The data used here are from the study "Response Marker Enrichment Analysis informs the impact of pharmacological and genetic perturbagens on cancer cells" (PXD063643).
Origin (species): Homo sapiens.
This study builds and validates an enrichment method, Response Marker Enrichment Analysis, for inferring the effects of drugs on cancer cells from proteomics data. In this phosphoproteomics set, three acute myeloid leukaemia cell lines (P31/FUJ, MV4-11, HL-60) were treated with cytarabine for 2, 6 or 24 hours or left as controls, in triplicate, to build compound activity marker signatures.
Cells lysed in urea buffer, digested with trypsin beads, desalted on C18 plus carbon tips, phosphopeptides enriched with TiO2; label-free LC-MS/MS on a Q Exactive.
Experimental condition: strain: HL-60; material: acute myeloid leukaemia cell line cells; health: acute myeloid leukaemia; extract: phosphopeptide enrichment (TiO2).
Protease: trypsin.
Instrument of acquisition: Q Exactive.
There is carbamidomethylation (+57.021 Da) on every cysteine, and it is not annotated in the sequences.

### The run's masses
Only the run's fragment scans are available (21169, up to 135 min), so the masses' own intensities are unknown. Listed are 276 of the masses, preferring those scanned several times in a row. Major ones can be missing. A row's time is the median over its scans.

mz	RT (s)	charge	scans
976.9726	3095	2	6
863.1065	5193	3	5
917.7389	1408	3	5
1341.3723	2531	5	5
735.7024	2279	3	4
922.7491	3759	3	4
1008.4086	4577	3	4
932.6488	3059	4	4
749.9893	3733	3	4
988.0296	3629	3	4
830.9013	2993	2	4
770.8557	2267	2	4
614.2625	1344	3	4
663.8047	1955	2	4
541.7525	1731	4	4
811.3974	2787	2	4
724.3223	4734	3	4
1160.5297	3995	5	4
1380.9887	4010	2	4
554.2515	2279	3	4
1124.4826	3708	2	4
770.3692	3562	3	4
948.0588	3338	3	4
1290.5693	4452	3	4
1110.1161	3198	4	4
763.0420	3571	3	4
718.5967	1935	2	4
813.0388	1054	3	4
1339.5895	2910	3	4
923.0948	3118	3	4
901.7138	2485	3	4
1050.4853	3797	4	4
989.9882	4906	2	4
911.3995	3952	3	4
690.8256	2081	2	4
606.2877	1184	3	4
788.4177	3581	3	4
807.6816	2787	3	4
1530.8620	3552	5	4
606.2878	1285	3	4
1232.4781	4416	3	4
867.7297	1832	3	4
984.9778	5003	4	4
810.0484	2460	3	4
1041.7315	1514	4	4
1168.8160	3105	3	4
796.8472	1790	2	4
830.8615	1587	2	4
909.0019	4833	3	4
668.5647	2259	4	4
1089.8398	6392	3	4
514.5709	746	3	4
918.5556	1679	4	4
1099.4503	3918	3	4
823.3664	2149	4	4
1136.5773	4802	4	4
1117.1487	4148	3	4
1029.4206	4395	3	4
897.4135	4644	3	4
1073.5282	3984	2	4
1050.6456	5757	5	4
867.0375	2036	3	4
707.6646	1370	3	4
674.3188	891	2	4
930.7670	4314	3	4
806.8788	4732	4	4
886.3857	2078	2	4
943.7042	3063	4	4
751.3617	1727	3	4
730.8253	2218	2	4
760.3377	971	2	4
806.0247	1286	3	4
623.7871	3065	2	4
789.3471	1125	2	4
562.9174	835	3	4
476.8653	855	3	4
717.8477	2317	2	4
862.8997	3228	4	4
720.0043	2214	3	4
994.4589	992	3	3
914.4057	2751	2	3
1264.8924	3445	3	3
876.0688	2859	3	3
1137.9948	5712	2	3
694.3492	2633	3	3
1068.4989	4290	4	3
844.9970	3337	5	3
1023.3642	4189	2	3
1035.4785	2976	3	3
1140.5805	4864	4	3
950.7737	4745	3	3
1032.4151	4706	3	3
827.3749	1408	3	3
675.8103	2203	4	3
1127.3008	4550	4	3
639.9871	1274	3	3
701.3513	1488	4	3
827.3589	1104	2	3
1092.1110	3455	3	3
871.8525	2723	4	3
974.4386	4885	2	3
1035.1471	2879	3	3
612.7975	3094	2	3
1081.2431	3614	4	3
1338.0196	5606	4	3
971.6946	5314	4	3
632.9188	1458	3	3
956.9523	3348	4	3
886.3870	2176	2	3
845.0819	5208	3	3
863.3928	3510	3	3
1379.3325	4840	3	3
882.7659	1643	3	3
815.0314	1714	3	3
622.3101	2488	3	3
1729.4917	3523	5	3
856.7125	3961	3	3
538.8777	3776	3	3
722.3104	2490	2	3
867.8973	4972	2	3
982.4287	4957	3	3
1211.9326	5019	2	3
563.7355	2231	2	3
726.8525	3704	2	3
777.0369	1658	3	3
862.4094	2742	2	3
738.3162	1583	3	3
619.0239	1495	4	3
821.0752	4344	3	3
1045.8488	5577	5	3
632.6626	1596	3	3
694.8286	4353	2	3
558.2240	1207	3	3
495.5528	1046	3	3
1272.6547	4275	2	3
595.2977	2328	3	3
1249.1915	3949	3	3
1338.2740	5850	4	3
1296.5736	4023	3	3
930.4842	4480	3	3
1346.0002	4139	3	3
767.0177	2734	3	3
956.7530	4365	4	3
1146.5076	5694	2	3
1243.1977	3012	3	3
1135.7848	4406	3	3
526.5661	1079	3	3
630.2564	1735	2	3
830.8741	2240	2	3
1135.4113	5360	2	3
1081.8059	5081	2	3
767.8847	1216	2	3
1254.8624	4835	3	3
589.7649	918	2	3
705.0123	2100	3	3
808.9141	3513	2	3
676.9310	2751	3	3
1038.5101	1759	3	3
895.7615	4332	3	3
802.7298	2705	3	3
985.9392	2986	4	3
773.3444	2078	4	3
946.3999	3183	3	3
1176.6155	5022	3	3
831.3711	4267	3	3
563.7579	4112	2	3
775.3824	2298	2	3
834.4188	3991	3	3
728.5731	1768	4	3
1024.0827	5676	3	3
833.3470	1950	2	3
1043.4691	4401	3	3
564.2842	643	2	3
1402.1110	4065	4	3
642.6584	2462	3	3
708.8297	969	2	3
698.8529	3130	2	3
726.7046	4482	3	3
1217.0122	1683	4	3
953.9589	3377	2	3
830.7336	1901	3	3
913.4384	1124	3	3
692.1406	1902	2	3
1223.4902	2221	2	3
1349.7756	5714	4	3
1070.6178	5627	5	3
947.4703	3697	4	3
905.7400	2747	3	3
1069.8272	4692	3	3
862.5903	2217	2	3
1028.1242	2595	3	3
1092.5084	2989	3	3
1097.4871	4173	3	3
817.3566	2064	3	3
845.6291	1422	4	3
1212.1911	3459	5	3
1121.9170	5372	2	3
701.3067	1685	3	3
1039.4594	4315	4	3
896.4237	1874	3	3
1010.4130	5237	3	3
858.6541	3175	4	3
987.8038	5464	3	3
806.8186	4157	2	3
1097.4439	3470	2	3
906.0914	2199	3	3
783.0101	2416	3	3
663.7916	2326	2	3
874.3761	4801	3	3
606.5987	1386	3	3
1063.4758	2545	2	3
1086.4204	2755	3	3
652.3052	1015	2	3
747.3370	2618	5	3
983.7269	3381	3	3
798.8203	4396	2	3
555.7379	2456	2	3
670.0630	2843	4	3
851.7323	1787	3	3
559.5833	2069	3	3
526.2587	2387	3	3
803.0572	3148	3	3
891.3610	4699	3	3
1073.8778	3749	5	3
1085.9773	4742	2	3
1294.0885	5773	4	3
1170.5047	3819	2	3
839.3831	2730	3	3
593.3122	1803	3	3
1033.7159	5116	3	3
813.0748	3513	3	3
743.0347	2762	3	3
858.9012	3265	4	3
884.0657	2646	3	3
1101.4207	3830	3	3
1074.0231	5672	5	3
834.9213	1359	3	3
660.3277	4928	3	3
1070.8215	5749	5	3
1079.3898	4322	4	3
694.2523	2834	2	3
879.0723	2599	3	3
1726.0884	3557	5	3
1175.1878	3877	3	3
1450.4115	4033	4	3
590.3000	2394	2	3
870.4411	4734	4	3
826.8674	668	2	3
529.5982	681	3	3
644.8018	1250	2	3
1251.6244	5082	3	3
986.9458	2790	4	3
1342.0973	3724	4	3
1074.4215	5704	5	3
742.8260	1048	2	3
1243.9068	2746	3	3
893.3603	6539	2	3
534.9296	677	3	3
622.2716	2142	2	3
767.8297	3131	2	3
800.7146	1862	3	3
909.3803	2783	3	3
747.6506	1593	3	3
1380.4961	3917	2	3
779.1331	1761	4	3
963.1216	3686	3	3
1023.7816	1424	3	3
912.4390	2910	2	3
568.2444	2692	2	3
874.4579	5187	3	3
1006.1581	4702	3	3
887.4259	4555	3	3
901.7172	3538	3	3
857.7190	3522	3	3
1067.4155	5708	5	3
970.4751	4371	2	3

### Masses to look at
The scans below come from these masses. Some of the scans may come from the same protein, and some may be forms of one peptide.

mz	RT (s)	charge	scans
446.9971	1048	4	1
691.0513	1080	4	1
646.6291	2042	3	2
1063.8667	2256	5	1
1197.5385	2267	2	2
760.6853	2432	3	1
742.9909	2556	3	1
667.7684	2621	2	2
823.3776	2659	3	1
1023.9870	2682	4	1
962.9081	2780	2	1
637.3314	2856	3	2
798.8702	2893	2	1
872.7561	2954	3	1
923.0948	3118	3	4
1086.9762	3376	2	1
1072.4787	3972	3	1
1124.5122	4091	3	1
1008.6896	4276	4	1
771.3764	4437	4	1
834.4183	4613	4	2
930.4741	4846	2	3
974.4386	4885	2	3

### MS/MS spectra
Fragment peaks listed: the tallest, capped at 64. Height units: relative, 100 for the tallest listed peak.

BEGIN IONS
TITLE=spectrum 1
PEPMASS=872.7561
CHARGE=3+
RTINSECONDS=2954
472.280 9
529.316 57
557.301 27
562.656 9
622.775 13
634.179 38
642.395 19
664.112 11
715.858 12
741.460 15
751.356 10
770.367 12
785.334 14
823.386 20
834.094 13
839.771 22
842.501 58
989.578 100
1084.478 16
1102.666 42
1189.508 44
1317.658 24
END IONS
Possible peptides:
#1 KIEEAM[+15.9949]DGSET[+79.9663]PQLFTVLPEKR selected as M+2 (about even, 55%)
#2 KIEEAM[+15.9949]DGS[+79.9663]ETPQLFTVLPEKR selected as M+2 (less likely, 30%)
The fragments leave the site open.
From: Splicing factor 3B subunit 2 (SF3B2, Q13435)
Identified fragments (first sequence): {"989.578": "y8", "842.501": "y7", "529.316": "y4", "1189.508": "b11-H3PO4", "1102.666": "y9", "642.395": "y5", "741.460": "y6"}

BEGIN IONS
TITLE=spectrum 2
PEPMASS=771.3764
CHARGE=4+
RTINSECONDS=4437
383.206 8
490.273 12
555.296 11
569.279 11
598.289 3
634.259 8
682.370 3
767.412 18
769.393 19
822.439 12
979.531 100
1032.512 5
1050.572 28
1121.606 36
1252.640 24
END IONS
Possible peptides:
#1 S[+79.9663]KSLS[+79.9663]PSLLGYQQPALMAAPLSLADAHR (less likely, 25%)
#2 SKS[+79.9663]LS[+79.9663]PSLLGYQQPALMAAPLSLADAHR (less likely, 20%)
#3 SKSLS[+79.9663]PS[+79.9663]LLGYQQPALMAAPLSLADAHR (less likely, 20%)
#4 S[+79.9663]KS[+79.9663]LSPSLLGYQQPALMAAPLSLADAHR (less likely, 5%)
The fragments leave the site open.
From: Nuclear factor of activated T-cells, cytoplasmic 2 (NFATC2, Q13469), if the peptide is right
Identified fragments (first sequence): {"979.531": "y9", "1121.606": "y11", "1050.572": "y10", "1252.640": "y12", "769.393": "y7", "767.412": "y15++", "490.273": "y9++", "822.439": "y16-H2O++", "569.279": "y5", "555.296": "int(PALMAA)", "1032.512": "b10-H3PO4", "682.370": "y6", "598.289": "b11-H3PO4++"}

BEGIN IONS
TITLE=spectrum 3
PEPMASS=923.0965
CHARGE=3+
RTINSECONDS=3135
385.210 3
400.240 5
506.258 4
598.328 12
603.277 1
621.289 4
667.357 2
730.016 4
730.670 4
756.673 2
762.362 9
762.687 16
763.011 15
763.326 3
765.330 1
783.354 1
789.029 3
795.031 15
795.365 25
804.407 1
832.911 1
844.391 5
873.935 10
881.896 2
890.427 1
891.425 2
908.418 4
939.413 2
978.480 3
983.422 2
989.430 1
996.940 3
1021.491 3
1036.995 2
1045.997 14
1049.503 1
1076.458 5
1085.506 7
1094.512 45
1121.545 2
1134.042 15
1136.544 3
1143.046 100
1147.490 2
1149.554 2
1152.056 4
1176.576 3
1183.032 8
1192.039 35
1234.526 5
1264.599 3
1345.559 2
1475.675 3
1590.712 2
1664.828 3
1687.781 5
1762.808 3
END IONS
Possible peptides:
#1 STPVPPPVDDTWLQSASSHS[+79.9663]PTPQR (highly likely, 95%)
From: Dynamin-2 (DNM2, P50570)
Identified fragments: {"1143.046": "y21-H3PO4++", "1094.512": "y20-H3PO4++", "1192.039": "y21++", "1045.997": "y19-H3PO4++", "598.328": "y5", "1183.032": "y21-H2O++", "1076.458": "y9", "1234.526": "y11", "621.289": "int(PPPVDD)", "1264.599": "y12-H3PO4", "1136.544": "y11-H3PO4", "996.940": "y17++", "385.210": "b4", "1664.828": "y15-H3PO4", "1762.808": "y15", "1475.675": "y13", "978.480": "y9-H3PO4", "1345.559": "y12-NH3", "939.413": "y16++", "1147.490": "y10", "891.425": "y8-H3PO4", "881.896": "y15++", "667.357": "y6-H3PO4", "804.407": "y7-H3PO4", "765.330": "y6", "890.427": "prec-H3PO4+++", "989.430": "y8", "1049.503": "y10-H3PO4", "832.911": "y15-H3PO4++"}

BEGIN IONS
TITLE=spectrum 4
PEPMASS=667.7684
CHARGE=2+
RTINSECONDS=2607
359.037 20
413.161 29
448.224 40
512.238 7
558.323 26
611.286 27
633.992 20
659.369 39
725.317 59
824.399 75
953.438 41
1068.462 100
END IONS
Possible peptides:
#1 S[+79.9663]VDEVNYWDK (almost certain, 99%)
From: 2-oxoisovalerate dehydrogenase subunit alpha, mitochondrial (BCKDHA, P12694)
Identified fragments: {"1068.462": "y8", "824.399": "y6", "725.317": "y5", "953.438": "y7", "448.224": "y3", "413.161": "b4-H3PO4", "611.286": "y4", "512.238": "b5-H3PO4"}

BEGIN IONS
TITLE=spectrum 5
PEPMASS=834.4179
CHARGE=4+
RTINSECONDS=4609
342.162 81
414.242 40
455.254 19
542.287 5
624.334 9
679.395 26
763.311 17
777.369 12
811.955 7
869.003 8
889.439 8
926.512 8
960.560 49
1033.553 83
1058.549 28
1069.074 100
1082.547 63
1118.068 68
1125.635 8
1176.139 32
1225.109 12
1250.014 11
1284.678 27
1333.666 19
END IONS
Possible peptides:
#1 [+42.0106]-ADILSQSETLASQDLSGDFKKPALPVS[+79.9663]PAAR (highly likely, 90%)
From: Kanadaptin (SLC4A1AP, Q9BWU0)
Identified fragments: {"1069.074": "y21-H3PO4++", "1033.553": "y20-H3PO4++", "342.162": "b3", "1118.068": "y21++", "1082.547": "y20++", "960.560": "y10-H3PO4", "414.242": "y4", "1176.139": "y23-H3PO4++", "1058.549": "y10", "679.395": "y7-H3PO4", "455.254": "b4", "1225.109": "y23++", "777.369": "y7", "1125.635": "y22-H3PO4++", "811.955": "y16-H3PO4++", "542.287": "b5"}

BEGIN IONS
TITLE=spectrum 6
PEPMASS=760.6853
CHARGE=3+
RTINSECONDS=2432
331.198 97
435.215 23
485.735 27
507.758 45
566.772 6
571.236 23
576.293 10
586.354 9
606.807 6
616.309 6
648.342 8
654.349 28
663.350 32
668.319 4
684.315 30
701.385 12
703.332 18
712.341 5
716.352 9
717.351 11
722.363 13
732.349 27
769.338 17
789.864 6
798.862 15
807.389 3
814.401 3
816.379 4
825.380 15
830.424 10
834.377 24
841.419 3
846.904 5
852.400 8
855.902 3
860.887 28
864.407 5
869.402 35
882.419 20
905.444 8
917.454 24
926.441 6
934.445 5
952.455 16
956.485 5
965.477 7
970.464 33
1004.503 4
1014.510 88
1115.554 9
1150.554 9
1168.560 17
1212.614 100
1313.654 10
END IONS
Possible peptides:
#1 S[+79.9663]PSTTYLHTPTPSEDAAIPSK (more likely than not, 65%)
#2 SPSTT[+79.9663]YLHTPTPSEDAAIPSK (less likely, 20%)
#3 SPS[+79.9663]TTYLHTPTPSEDAAIPSK (less likely, 5%)
The fragments leave the site open.
From: Chromatin assembly factor 1 subunit A (CHAF1A, Q13111)
Identified fragments (first sequence): {"1212.614": "y12", "331.198": "y3", "1014.510": "y10", "507.758": "y10++", "970.464": "b9-H3PO4", "732.349": "b7-H3PO4", "485.735": "b9-H3PO4++", "917.454": "y9", "834.377": "b16-H3PO4++", "571.236": "int(PSEDAA)", "435.215": "b8-H3PO4++", "1168.560": "b11-H3PO4", "798.862": "b15-H3PO4++", "701.385": "y7", "717.351": "y14-NH3++", "830.424": "y8", "1313.654": "y13", "1115.554": "y11", "586.354": "y6", "905.444": "y17-H2O++", "606.807": "y12++", "926.441": "b18-H3PO4++"}

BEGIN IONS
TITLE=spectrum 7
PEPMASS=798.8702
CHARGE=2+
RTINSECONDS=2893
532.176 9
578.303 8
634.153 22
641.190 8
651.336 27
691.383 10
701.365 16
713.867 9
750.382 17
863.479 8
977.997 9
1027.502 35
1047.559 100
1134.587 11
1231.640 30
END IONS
Possible peptides:
#1 TPS[+79.9663]PSPSTALQQFR (about even, 50%)
#2 T[+79.9663]PSPSPSTALQQFR (about even, 40%)
The fragments leave the site open.
From: Exonuclease 1 (EXO1, Q9UQ84)
Identified fragments (first sequence): {"1047.559": "y9", "1231.640": "y11", "1134.587": "y10", "691.383": "y5", "532.176": "b5-H2O", "863.479": "y7", "578.303": "y4"}

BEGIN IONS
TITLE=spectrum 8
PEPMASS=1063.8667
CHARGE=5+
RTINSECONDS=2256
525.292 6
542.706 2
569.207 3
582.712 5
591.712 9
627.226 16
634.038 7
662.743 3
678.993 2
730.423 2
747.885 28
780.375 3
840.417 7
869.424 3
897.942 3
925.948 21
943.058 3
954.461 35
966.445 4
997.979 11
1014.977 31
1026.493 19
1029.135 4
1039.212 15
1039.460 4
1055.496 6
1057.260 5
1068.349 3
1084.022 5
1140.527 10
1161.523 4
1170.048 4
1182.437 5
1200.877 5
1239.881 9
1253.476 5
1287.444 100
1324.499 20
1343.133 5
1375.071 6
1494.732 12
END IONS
Possible peptides: no peptide assigned

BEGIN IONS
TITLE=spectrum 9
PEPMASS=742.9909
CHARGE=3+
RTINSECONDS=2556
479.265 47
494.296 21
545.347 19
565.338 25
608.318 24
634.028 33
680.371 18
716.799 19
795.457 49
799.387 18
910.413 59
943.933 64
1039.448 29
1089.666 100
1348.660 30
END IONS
Possible peptides:
#1 NKPGPNIES[+79.9663]GNEDDDASFKI (highly likely, 90%)
From: Eukaryotic translation initiation factor 5B (EIF5B, O60841)
Identified fragments: {"943.933": "y18-H3PO4++", "910.413": "y8", "479.265": "int(PGPNI)", "1039.448": "y9", "565.338": "y5", "608.318": "b6", "494.296": "y4", "716.799": "b13++", "680.371": "y6"}

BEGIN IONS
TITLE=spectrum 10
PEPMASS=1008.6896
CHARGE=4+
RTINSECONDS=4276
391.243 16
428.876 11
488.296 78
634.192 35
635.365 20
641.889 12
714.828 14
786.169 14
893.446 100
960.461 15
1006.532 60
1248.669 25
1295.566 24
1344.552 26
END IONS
Possible peptides:
#1 NASAS[+79.9663]FQELEDKKELS[+79.9663]EESEDEELQLEEFPMLK (less likely, 10%)
#2 NASAS[+79.9663]FQELEDKKELSEES[+79.9663]EDEELQLEEFPMLK (less likely, 10%)
#3 NAS[+79.9663]ASFQELEDKKELS[+79.9663]EESEDEELQLEEFPMLK (less likely, 10%)
#4 NAS[+79.9663]ASFQELEDKKELSEES[+79.9663]EDEELQLEEFPMLK (less likely, 10%)
The fragments leave the site open.
From: DnaJ homolog subfamily C member 2 (DNAJC2, Q99543), if the peptide is right
Identified fragments (first sequence): {"893.446": "y7", "488.296": "y4", "1006.532": "y8", "635.365": "y5", "391.243": "y3"}

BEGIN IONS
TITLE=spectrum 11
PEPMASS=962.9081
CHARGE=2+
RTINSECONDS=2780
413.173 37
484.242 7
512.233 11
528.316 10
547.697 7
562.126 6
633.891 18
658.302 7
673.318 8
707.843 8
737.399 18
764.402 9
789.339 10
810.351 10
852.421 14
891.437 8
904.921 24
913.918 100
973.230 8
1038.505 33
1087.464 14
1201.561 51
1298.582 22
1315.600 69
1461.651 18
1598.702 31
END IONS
Relative to scan 4, this peptide measures about 590.28 Da heavier. Shifted by that mass: scan 4's y3 to 1038.505 (y8 here), y4 to 1201.561 (y9 here), y5 to 1315.600 (y10 here).
Possible peptides:
#1 S[+79.9663]VDEVNYWDKQDHPI (almost certain, 99%)
From: 2-oxoisovalerate dehydrogenase subunit alpha, mitochondrial (BCKDHA, P12694)
Identified fragments: {"913.918": "prec-H3PO4++", "1315.600": "y10", "1201.561": "y9", "413.173": "b4-H3PO4", "1038.505": "y8", "1598.702": "b13-H3PO4", "1298.582": "y10-NH3", "1461.651": "b12-H3PO4", "737.399": "y6", "852.421": "y7", "512.233": "b5-H3PO4", "789.339": "b7-H3PO4", "707.843": "y11++", "658.302": "y10++"}

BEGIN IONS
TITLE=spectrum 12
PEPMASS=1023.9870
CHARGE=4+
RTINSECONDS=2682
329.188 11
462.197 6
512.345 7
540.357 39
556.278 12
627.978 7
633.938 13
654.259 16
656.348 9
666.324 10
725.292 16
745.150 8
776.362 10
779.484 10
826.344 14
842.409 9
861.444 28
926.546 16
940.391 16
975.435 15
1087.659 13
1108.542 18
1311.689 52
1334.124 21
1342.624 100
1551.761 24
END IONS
Possible peptides:
#1 KLNLAPAATTSNEPSGNNPPTHLSLDPTNAENTASQS[+79.9663]PR (about even, 50%)
#2 KLNLAPAATTSNEPSGNNPPTHLSLDPTNAENTAS[+79.9663]QSPR (less likely, 10%)
The fragments leave the site open.
From: Death domain-associated protein 6 (DAXX, Q9UER7), if the peptide is right
Identified fragments (first sequence): {"1342.624": "y26-H3PO4++", "1311.689": "b13", "540.357": "b5", "940.391": "y8", "654.259": "y5", "725.292": "y6", "826.344": "y7", "556.278": "y5-H3PO4", "779.484": "b8", "656.348": "b13++", "842.409": "y8-H3PO4"}

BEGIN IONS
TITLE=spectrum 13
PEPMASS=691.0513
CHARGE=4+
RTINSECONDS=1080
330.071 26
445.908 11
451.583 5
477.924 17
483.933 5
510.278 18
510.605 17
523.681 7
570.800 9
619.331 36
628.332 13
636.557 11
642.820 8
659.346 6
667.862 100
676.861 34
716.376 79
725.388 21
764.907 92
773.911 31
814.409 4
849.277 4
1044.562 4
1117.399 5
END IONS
Possible peptides:
#1 S[+79.9663]HSGTS[+79.9663]PDNTAPPPPPPRPQPSHSR (less likely, 20%)
#2 S[+79.9663]HSGTSPDNT[+79.9663]APPPPPPRPQPSHSR (less likely, 10%)
The fragments leave the site open.
From: RalBP1-associated Eps domain-containing protein 1 (REPS1, Q96D71), if the peptide is right
Identified fragments (first sequence): {"667.862": "y12-H2O++", "764.907": "y14-H2O++", "716.376": "y13-H2O++", "619.331": "y11-H2O++", "676.861": "y12++", "773.911": "y14++", "725.388": "y13++", "628.332": "y11++", "570.800": "y10-H2O++", "523.681": "b10-H3PO4++", "483.933": "y13+++", "451.583": "y12+++", "1117.399": "b11-H3PO4"}

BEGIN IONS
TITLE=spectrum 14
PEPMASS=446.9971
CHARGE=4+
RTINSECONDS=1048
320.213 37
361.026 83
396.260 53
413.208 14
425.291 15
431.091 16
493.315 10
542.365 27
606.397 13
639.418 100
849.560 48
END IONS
Possible peptides:
#1 TNKS[+79.9663]PEAKPLPGKLPK (more likely than not, 75%)
#2 T[+79.9663]NKSPEAKPLPGKLPK (less likely, 10%)
The fragments leave the site open.
From: 28S rRNA (cytosine(4447)-C(5))-methyltransferase (NOP2, P46087)
Identified fragments (first sequence): {"639.418": "y6", "396.260": "int(LPGK)", "849.560": "y8", "320.213": "y6++", "542.365": "y5", "413.208": "b4-H3PO4", "606.397": "int(PLPGKL)", "493.315": "int(PLPGK)"}

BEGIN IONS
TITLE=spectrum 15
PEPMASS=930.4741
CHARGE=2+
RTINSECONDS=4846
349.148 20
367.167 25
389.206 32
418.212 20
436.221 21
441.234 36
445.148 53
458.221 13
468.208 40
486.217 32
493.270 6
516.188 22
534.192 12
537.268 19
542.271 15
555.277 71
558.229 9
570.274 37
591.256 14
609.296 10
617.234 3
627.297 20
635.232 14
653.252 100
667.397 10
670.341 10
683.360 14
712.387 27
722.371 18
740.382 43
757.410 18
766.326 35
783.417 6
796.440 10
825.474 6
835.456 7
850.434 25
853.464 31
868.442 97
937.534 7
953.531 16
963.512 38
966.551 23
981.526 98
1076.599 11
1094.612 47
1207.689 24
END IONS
Possible peptides: none found

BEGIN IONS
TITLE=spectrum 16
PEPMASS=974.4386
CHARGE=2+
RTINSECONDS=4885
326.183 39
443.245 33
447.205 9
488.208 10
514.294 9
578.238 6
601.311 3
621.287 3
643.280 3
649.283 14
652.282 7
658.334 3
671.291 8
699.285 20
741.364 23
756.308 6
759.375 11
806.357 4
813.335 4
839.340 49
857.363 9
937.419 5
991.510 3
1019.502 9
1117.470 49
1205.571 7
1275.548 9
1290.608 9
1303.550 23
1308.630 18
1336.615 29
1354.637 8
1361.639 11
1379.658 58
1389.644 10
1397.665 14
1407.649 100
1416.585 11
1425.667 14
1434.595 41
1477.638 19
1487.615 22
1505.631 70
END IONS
Possible peptides:
#1 RDS[+79.9663]FIGTPYWMAPEVV (highly likely, 90%)
From: Serine/threonine-protein kinase 10 (STK10, O94804) (or a close relative)
Identified fragments: {"1407.649": "b12-H3PO4", "1505.631": "b12", "839.340": "b7-H2O", "1117.470": "b9", "1434.595": "b11", "443.245": "y4", "1336.615": "b11-H3PO4", "1303.550": "b10", "1487.615": "b12-H2O", "699.285": "b5", "1477.638": "a12", "649.283": "int(PYWMA)", "759.375": "b7-H3PO4", "1416.585": "b11-H2O", "1019.502": "b9-H3PO4", "857.363": "b7", "514.294": "y5", "447.205": "int(PYW)", "671.291": "a5", "652.282": "b10++", "1205.571": "b10-H3PO4", "756.308": "b6", "658.334": "b6-H3PO4", "643.280": "b10-H2O++", "601.311": "b5-H3PO4"}

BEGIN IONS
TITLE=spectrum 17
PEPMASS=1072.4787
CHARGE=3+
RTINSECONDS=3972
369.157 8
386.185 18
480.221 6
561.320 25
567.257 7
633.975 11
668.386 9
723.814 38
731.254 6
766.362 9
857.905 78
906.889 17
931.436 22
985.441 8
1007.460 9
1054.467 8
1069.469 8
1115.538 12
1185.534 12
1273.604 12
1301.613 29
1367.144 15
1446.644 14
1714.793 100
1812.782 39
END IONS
Possible peptides:
#1 QAWMGPICQLAFPGTGEASSGSTDAQS[+79.9663]PKR (highly likely, 90%)
From: Docking protein 3 (DOK3, Q7L591)
Identified fragments: {"1714.793": "y18-H3PO4", "857.905": "y18-H3PO4++", "1812.782": "y18", "931.436": "y19-H3PO4++", "386.185": "b3", "906.889": "y18++", "1185.534": "b10", "1273.604": "y13-H3PO4", "1115.538": "y11-H3PO4", "766.362": "y6", "668.386": "y6-H3PO4", "369.157": "b3-NH3", "1054.467": "b9-H2O", "1069.469": "y9", "567.257": "y4"}

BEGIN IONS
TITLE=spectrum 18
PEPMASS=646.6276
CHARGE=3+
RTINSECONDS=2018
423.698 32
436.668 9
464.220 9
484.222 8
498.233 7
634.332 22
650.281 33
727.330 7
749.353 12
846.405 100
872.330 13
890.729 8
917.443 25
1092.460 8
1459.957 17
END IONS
Possible peptides:
#1 EERS[+79.9663]PQTLAPVGEDAMK (more likely than not, 75%)
#2 EERSPQT[+79.9663]LAPVGEDAMK (less likely, 15%)
The fragments leave the site open.
From: Symplekin (SYMPK, Q92797)
Identified fragments (first sequence): {"846.405": "y8", "650.281": "y6", "917.443": "y9", "749.353": "y7", "464.220": "y4", "1092.460": "b9", "484.222": "b4-H3PO4"}

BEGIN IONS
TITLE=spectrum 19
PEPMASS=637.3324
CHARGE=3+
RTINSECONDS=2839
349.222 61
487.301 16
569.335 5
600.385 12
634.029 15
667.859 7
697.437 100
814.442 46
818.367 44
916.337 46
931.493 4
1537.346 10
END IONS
Possible peptides:
#1 ALPPVPS[+79.9663]QDDIPLSRPK (highly likely, 90%)
From: Transmembrane protein 237 (TMEM237, Q96Q45)
Identified fragments: {"697.437": "y6", "349.222": "y6++", "814.442": "y15-H3PO4++", "487.301": "y4", "600.385": "y5", "667.859": "y12-H3PO4++"}

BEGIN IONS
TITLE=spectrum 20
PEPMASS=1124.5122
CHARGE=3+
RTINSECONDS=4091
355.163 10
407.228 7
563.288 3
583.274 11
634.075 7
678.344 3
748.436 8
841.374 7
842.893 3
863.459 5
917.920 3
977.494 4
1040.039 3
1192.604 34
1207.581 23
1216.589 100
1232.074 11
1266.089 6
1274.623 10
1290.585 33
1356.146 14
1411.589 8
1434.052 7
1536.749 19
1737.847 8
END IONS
Possible peptides:
#1 TLGYQYDPEQLDLAENMVSQNDGS[+79.9663]FISKK selected as M+1 (about even, 45%)
#2 TLGYQYDPEQLDLAENMVSQNDGSFIS[+79.9663]KK selected as M+1 (about even, 40%)
The fragments leave the site open.
From: Nectin-1 (NECTIN1, Q15223)
Identified fragments (first sequence): {"1216.589": "y22-H3PO4++", "1192.604": "y11-H3PO4", "1290.585": "y11", "1536.749": "b13", "583.274": "int(PEQLD)", "355.163": "int(PEQ)", "748.436": "y7-H3PO4", "841.374": "b7", "863.459": "y8-H3PO4", "977.494": "y9-H3PO4", "563.288": "b5", "917.920": "y16++"}

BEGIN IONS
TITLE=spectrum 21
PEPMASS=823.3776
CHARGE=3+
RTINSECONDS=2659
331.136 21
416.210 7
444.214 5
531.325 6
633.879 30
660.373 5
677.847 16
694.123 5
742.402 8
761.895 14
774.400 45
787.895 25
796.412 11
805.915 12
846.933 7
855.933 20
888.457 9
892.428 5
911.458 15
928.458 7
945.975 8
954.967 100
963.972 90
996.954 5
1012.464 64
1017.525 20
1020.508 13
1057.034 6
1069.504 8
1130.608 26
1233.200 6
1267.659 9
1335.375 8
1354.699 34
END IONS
Possible peptides:
#1 GSDALSETSS[+79.9663]VSHIEDLEKVER (more likely than not, 65%)
#2 GSDALSETS[+79.9663]SVSHIEDLEKVER (less likely, 15%)
#3 GSDALSET[+79.9663]SSVSHIEDLEKVER (less likely, 10%)
The fragments leave the site open.
From: Pyridoxal-dependent decarboxylase domain-containing protein 1 (PDXDC1, Q6P996)
Identified fragments (first sequence): {"963.972": "y17-H3PO4++", "1354.699": "y11", "1130.608": "y9", "1017.525": "y8", "855.933": "y15-H3PO4++", "677.847": "y11++", "761.895": "y13-H3PO4++", "1020.508": "y18-H3PO4++", "1267.659": "y10", "1069.504": "y18++", "531.325": "y4", "444.214": "b5", "660.373": "y5"}

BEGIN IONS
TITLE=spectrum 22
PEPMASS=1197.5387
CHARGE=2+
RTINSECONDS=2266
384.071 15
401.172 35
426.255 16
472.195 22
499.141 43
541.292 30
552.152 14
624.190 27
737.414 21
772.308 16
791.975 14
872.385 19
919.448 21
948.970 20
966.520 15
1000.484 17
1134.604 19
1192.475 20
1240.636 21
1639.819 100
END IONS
Possible peptides:
#1 VGDSTPVSEKPVSAAVDANASES[+79.9663]P (about even, 55%)
#2 VGDSTPVSEKPVSAAVDANAS[+79.9663]ESP (less likely, 15%)
#3 VGDST[+79.9663]PVSEKPVSAAVDANASESP (less likely, 5%)
#4 VGDSTPVSEKPVS[+79.9663]AAVDANASESP (less likely, 5%)
The fragments leave the site open.
From: Golgi reassembly-stacking protein 2 (GORASP2, Q9H8Y8)
Identified fragments (first sequence): {"1639.819": "b17", "499.141": "y4", "401.172": "y4-H3PO4", "472.195": "y5-H3PO4", "872.385": "b9", "1000.484": "b10", "772.308": "y8-H3PO4"}

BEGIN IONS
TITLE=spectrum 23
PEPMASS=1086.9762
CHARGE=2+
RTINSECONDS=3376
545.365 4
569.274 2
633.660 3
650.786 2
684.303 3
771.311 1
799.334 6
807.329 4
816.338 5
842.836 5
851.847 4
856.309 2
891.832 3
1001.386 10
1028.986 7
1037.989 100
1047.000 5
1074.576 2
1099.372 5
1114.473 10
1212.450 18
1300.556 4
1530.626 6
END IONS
Possible peptides:
#1 RGTGQS[+79.9663]DDSDIWDDTALIK (more likely than not, 75%)
#2 RGT[+79.9663]GQSDDSDIWDDTALIK (less likely, 25%)
The fragments leave the site open.
From: Survival motor neuron protein (SMN1, Q16637)
Identified fragments (first sequence): {"1037.989": "prec-H3PO4++", "1212.450": "b11", "1001.386": "b10-H3PO4", "1114.473": "b11-H3PO4", "799.334": "b8-H3PO4", "1530.626": "b14-H3PO4", "816.338": "b15-H3PO4++", "1099.372": "b10", "1300.556": "b12-H3PO4", "545.365": "y5", "851.847": "b16-H3PO4++", "684.303": "b7-H3PO4", "891.832": "b16-H2O++", "1074.576": "y9", "650.786": "b12-H3PO4++", "856.309": "b15-H2O++", "569.274": "b6-H3PO4"}

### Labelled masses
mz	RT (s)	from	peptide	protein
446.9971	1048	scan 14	TNKS[+79.9663]PEAKPLPGKLPK (site uncertain)	NOP2
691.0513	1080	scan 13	S[+79.9663]HSGTS[+79.9663]PDNTAPPPPPPRPQPSHSR (only a guess)	REPS1, if the peptide is right
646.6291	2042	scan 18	EERS[+79.9663]PQTLAPVGEDAMK (site uncertain)	SYMPK
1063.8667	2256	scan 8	unassigned	-
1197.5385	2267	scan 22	VGDSTPVSEKPVSAAVDANASES[+79.9663]P (site uncertain)	GORASP2
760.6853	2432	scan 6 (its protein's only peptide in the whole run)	S[+79.9663]PSTTYLHTPTPSEDAAIPSK (site uncertain)	CHAF1A (rests on one peptide)
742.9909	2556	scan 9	NKPGPNIES[+79.9663]GNEDDDASFKI	EIF5B
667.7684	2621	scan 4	S[+79.9663]VDEVNYWDK	BCKDHA
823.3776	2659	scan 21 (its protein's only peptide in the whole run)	GSDALSETSS[+79.9663]VSHIEDLEKVER (site uncertain)	PDXDC1 (rests on one peptide)
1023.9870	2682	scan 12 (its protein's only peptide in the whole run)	KLNLAPAATTSNEPSGNNPPTHLSLDPTNAENTASQS[+79.9663]PR (only a guess)	DAXX, if the peptide is right (rests on one peptide)
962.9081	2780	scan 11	S[+79.9663]VDEVNYWDKQDHPI	BCKDHA
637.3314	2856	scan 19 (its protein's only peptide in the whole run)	ALPPVPS[+79.9663]QDDIPLSRPK	TMEM237 (rests on one peptide)
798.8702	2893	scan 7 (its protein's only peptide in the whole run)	TPS[+79.9663]PSPSTALQQFR (site uncertain)	EXO1 (rests on one peptide)
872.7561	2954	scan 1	KIEEAM[+15.9949]DGSET[+79.9663]PQLFTVLPEKR selected as M+2 (site uncertain)	SF3B2
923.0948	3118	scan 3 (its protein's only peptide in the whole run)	STPVPPPVDDTWLQSASSHS[+79.9663]PTPQR	DNM2 (rests on one peptide)
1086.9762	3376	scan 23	RGTGQS[+79.9663]DDSDIWDDTALIK (site uncertain)	SMN1
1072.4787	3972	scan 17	QAWMGPICQLAFPGTGEASSGSTDAQS[+79.9663]PKR	DOK3
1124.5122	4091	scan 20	TLGYQYDPEQLDLAENMVSQNDGS[+79.9663]FISKK selected as M+1 (site uncertain)	NECTIN1
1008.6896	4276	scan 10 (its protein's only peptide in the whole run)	NASAS[+79.9663]FQELEDKKELS[+79.9663]EESEDEELQLEEFPMLK (only a guess)	DNAJC2, if the peptide is right (rests on one peptide)
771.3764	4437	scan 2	S[+79.9663]KSLS[+79.9663]PSLLGYQQPALMAAPLSLADAHR (only a guess)	NFATC2, if the peptide is right
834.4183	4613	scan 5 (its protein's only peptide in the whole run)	[+42.0106]-ADILSQSETLASQDLSGDFKKPALPVS[+79.9663]PAAR	SLC4A1AP (rests on one peptide)
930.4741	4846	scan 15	unassigned	-
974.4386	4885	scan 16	RDS[+79.9663]FIGTPYWMAPEVV	STK10 (or a close relative)

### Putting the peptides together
- Scans 4 and 11: 2 peptides of 2-oxoisovalerate dehydrogenase subunit alpha, mitochondrial (BCKDHA, P12694). These scans cover residues 347-361 of its 445 residues.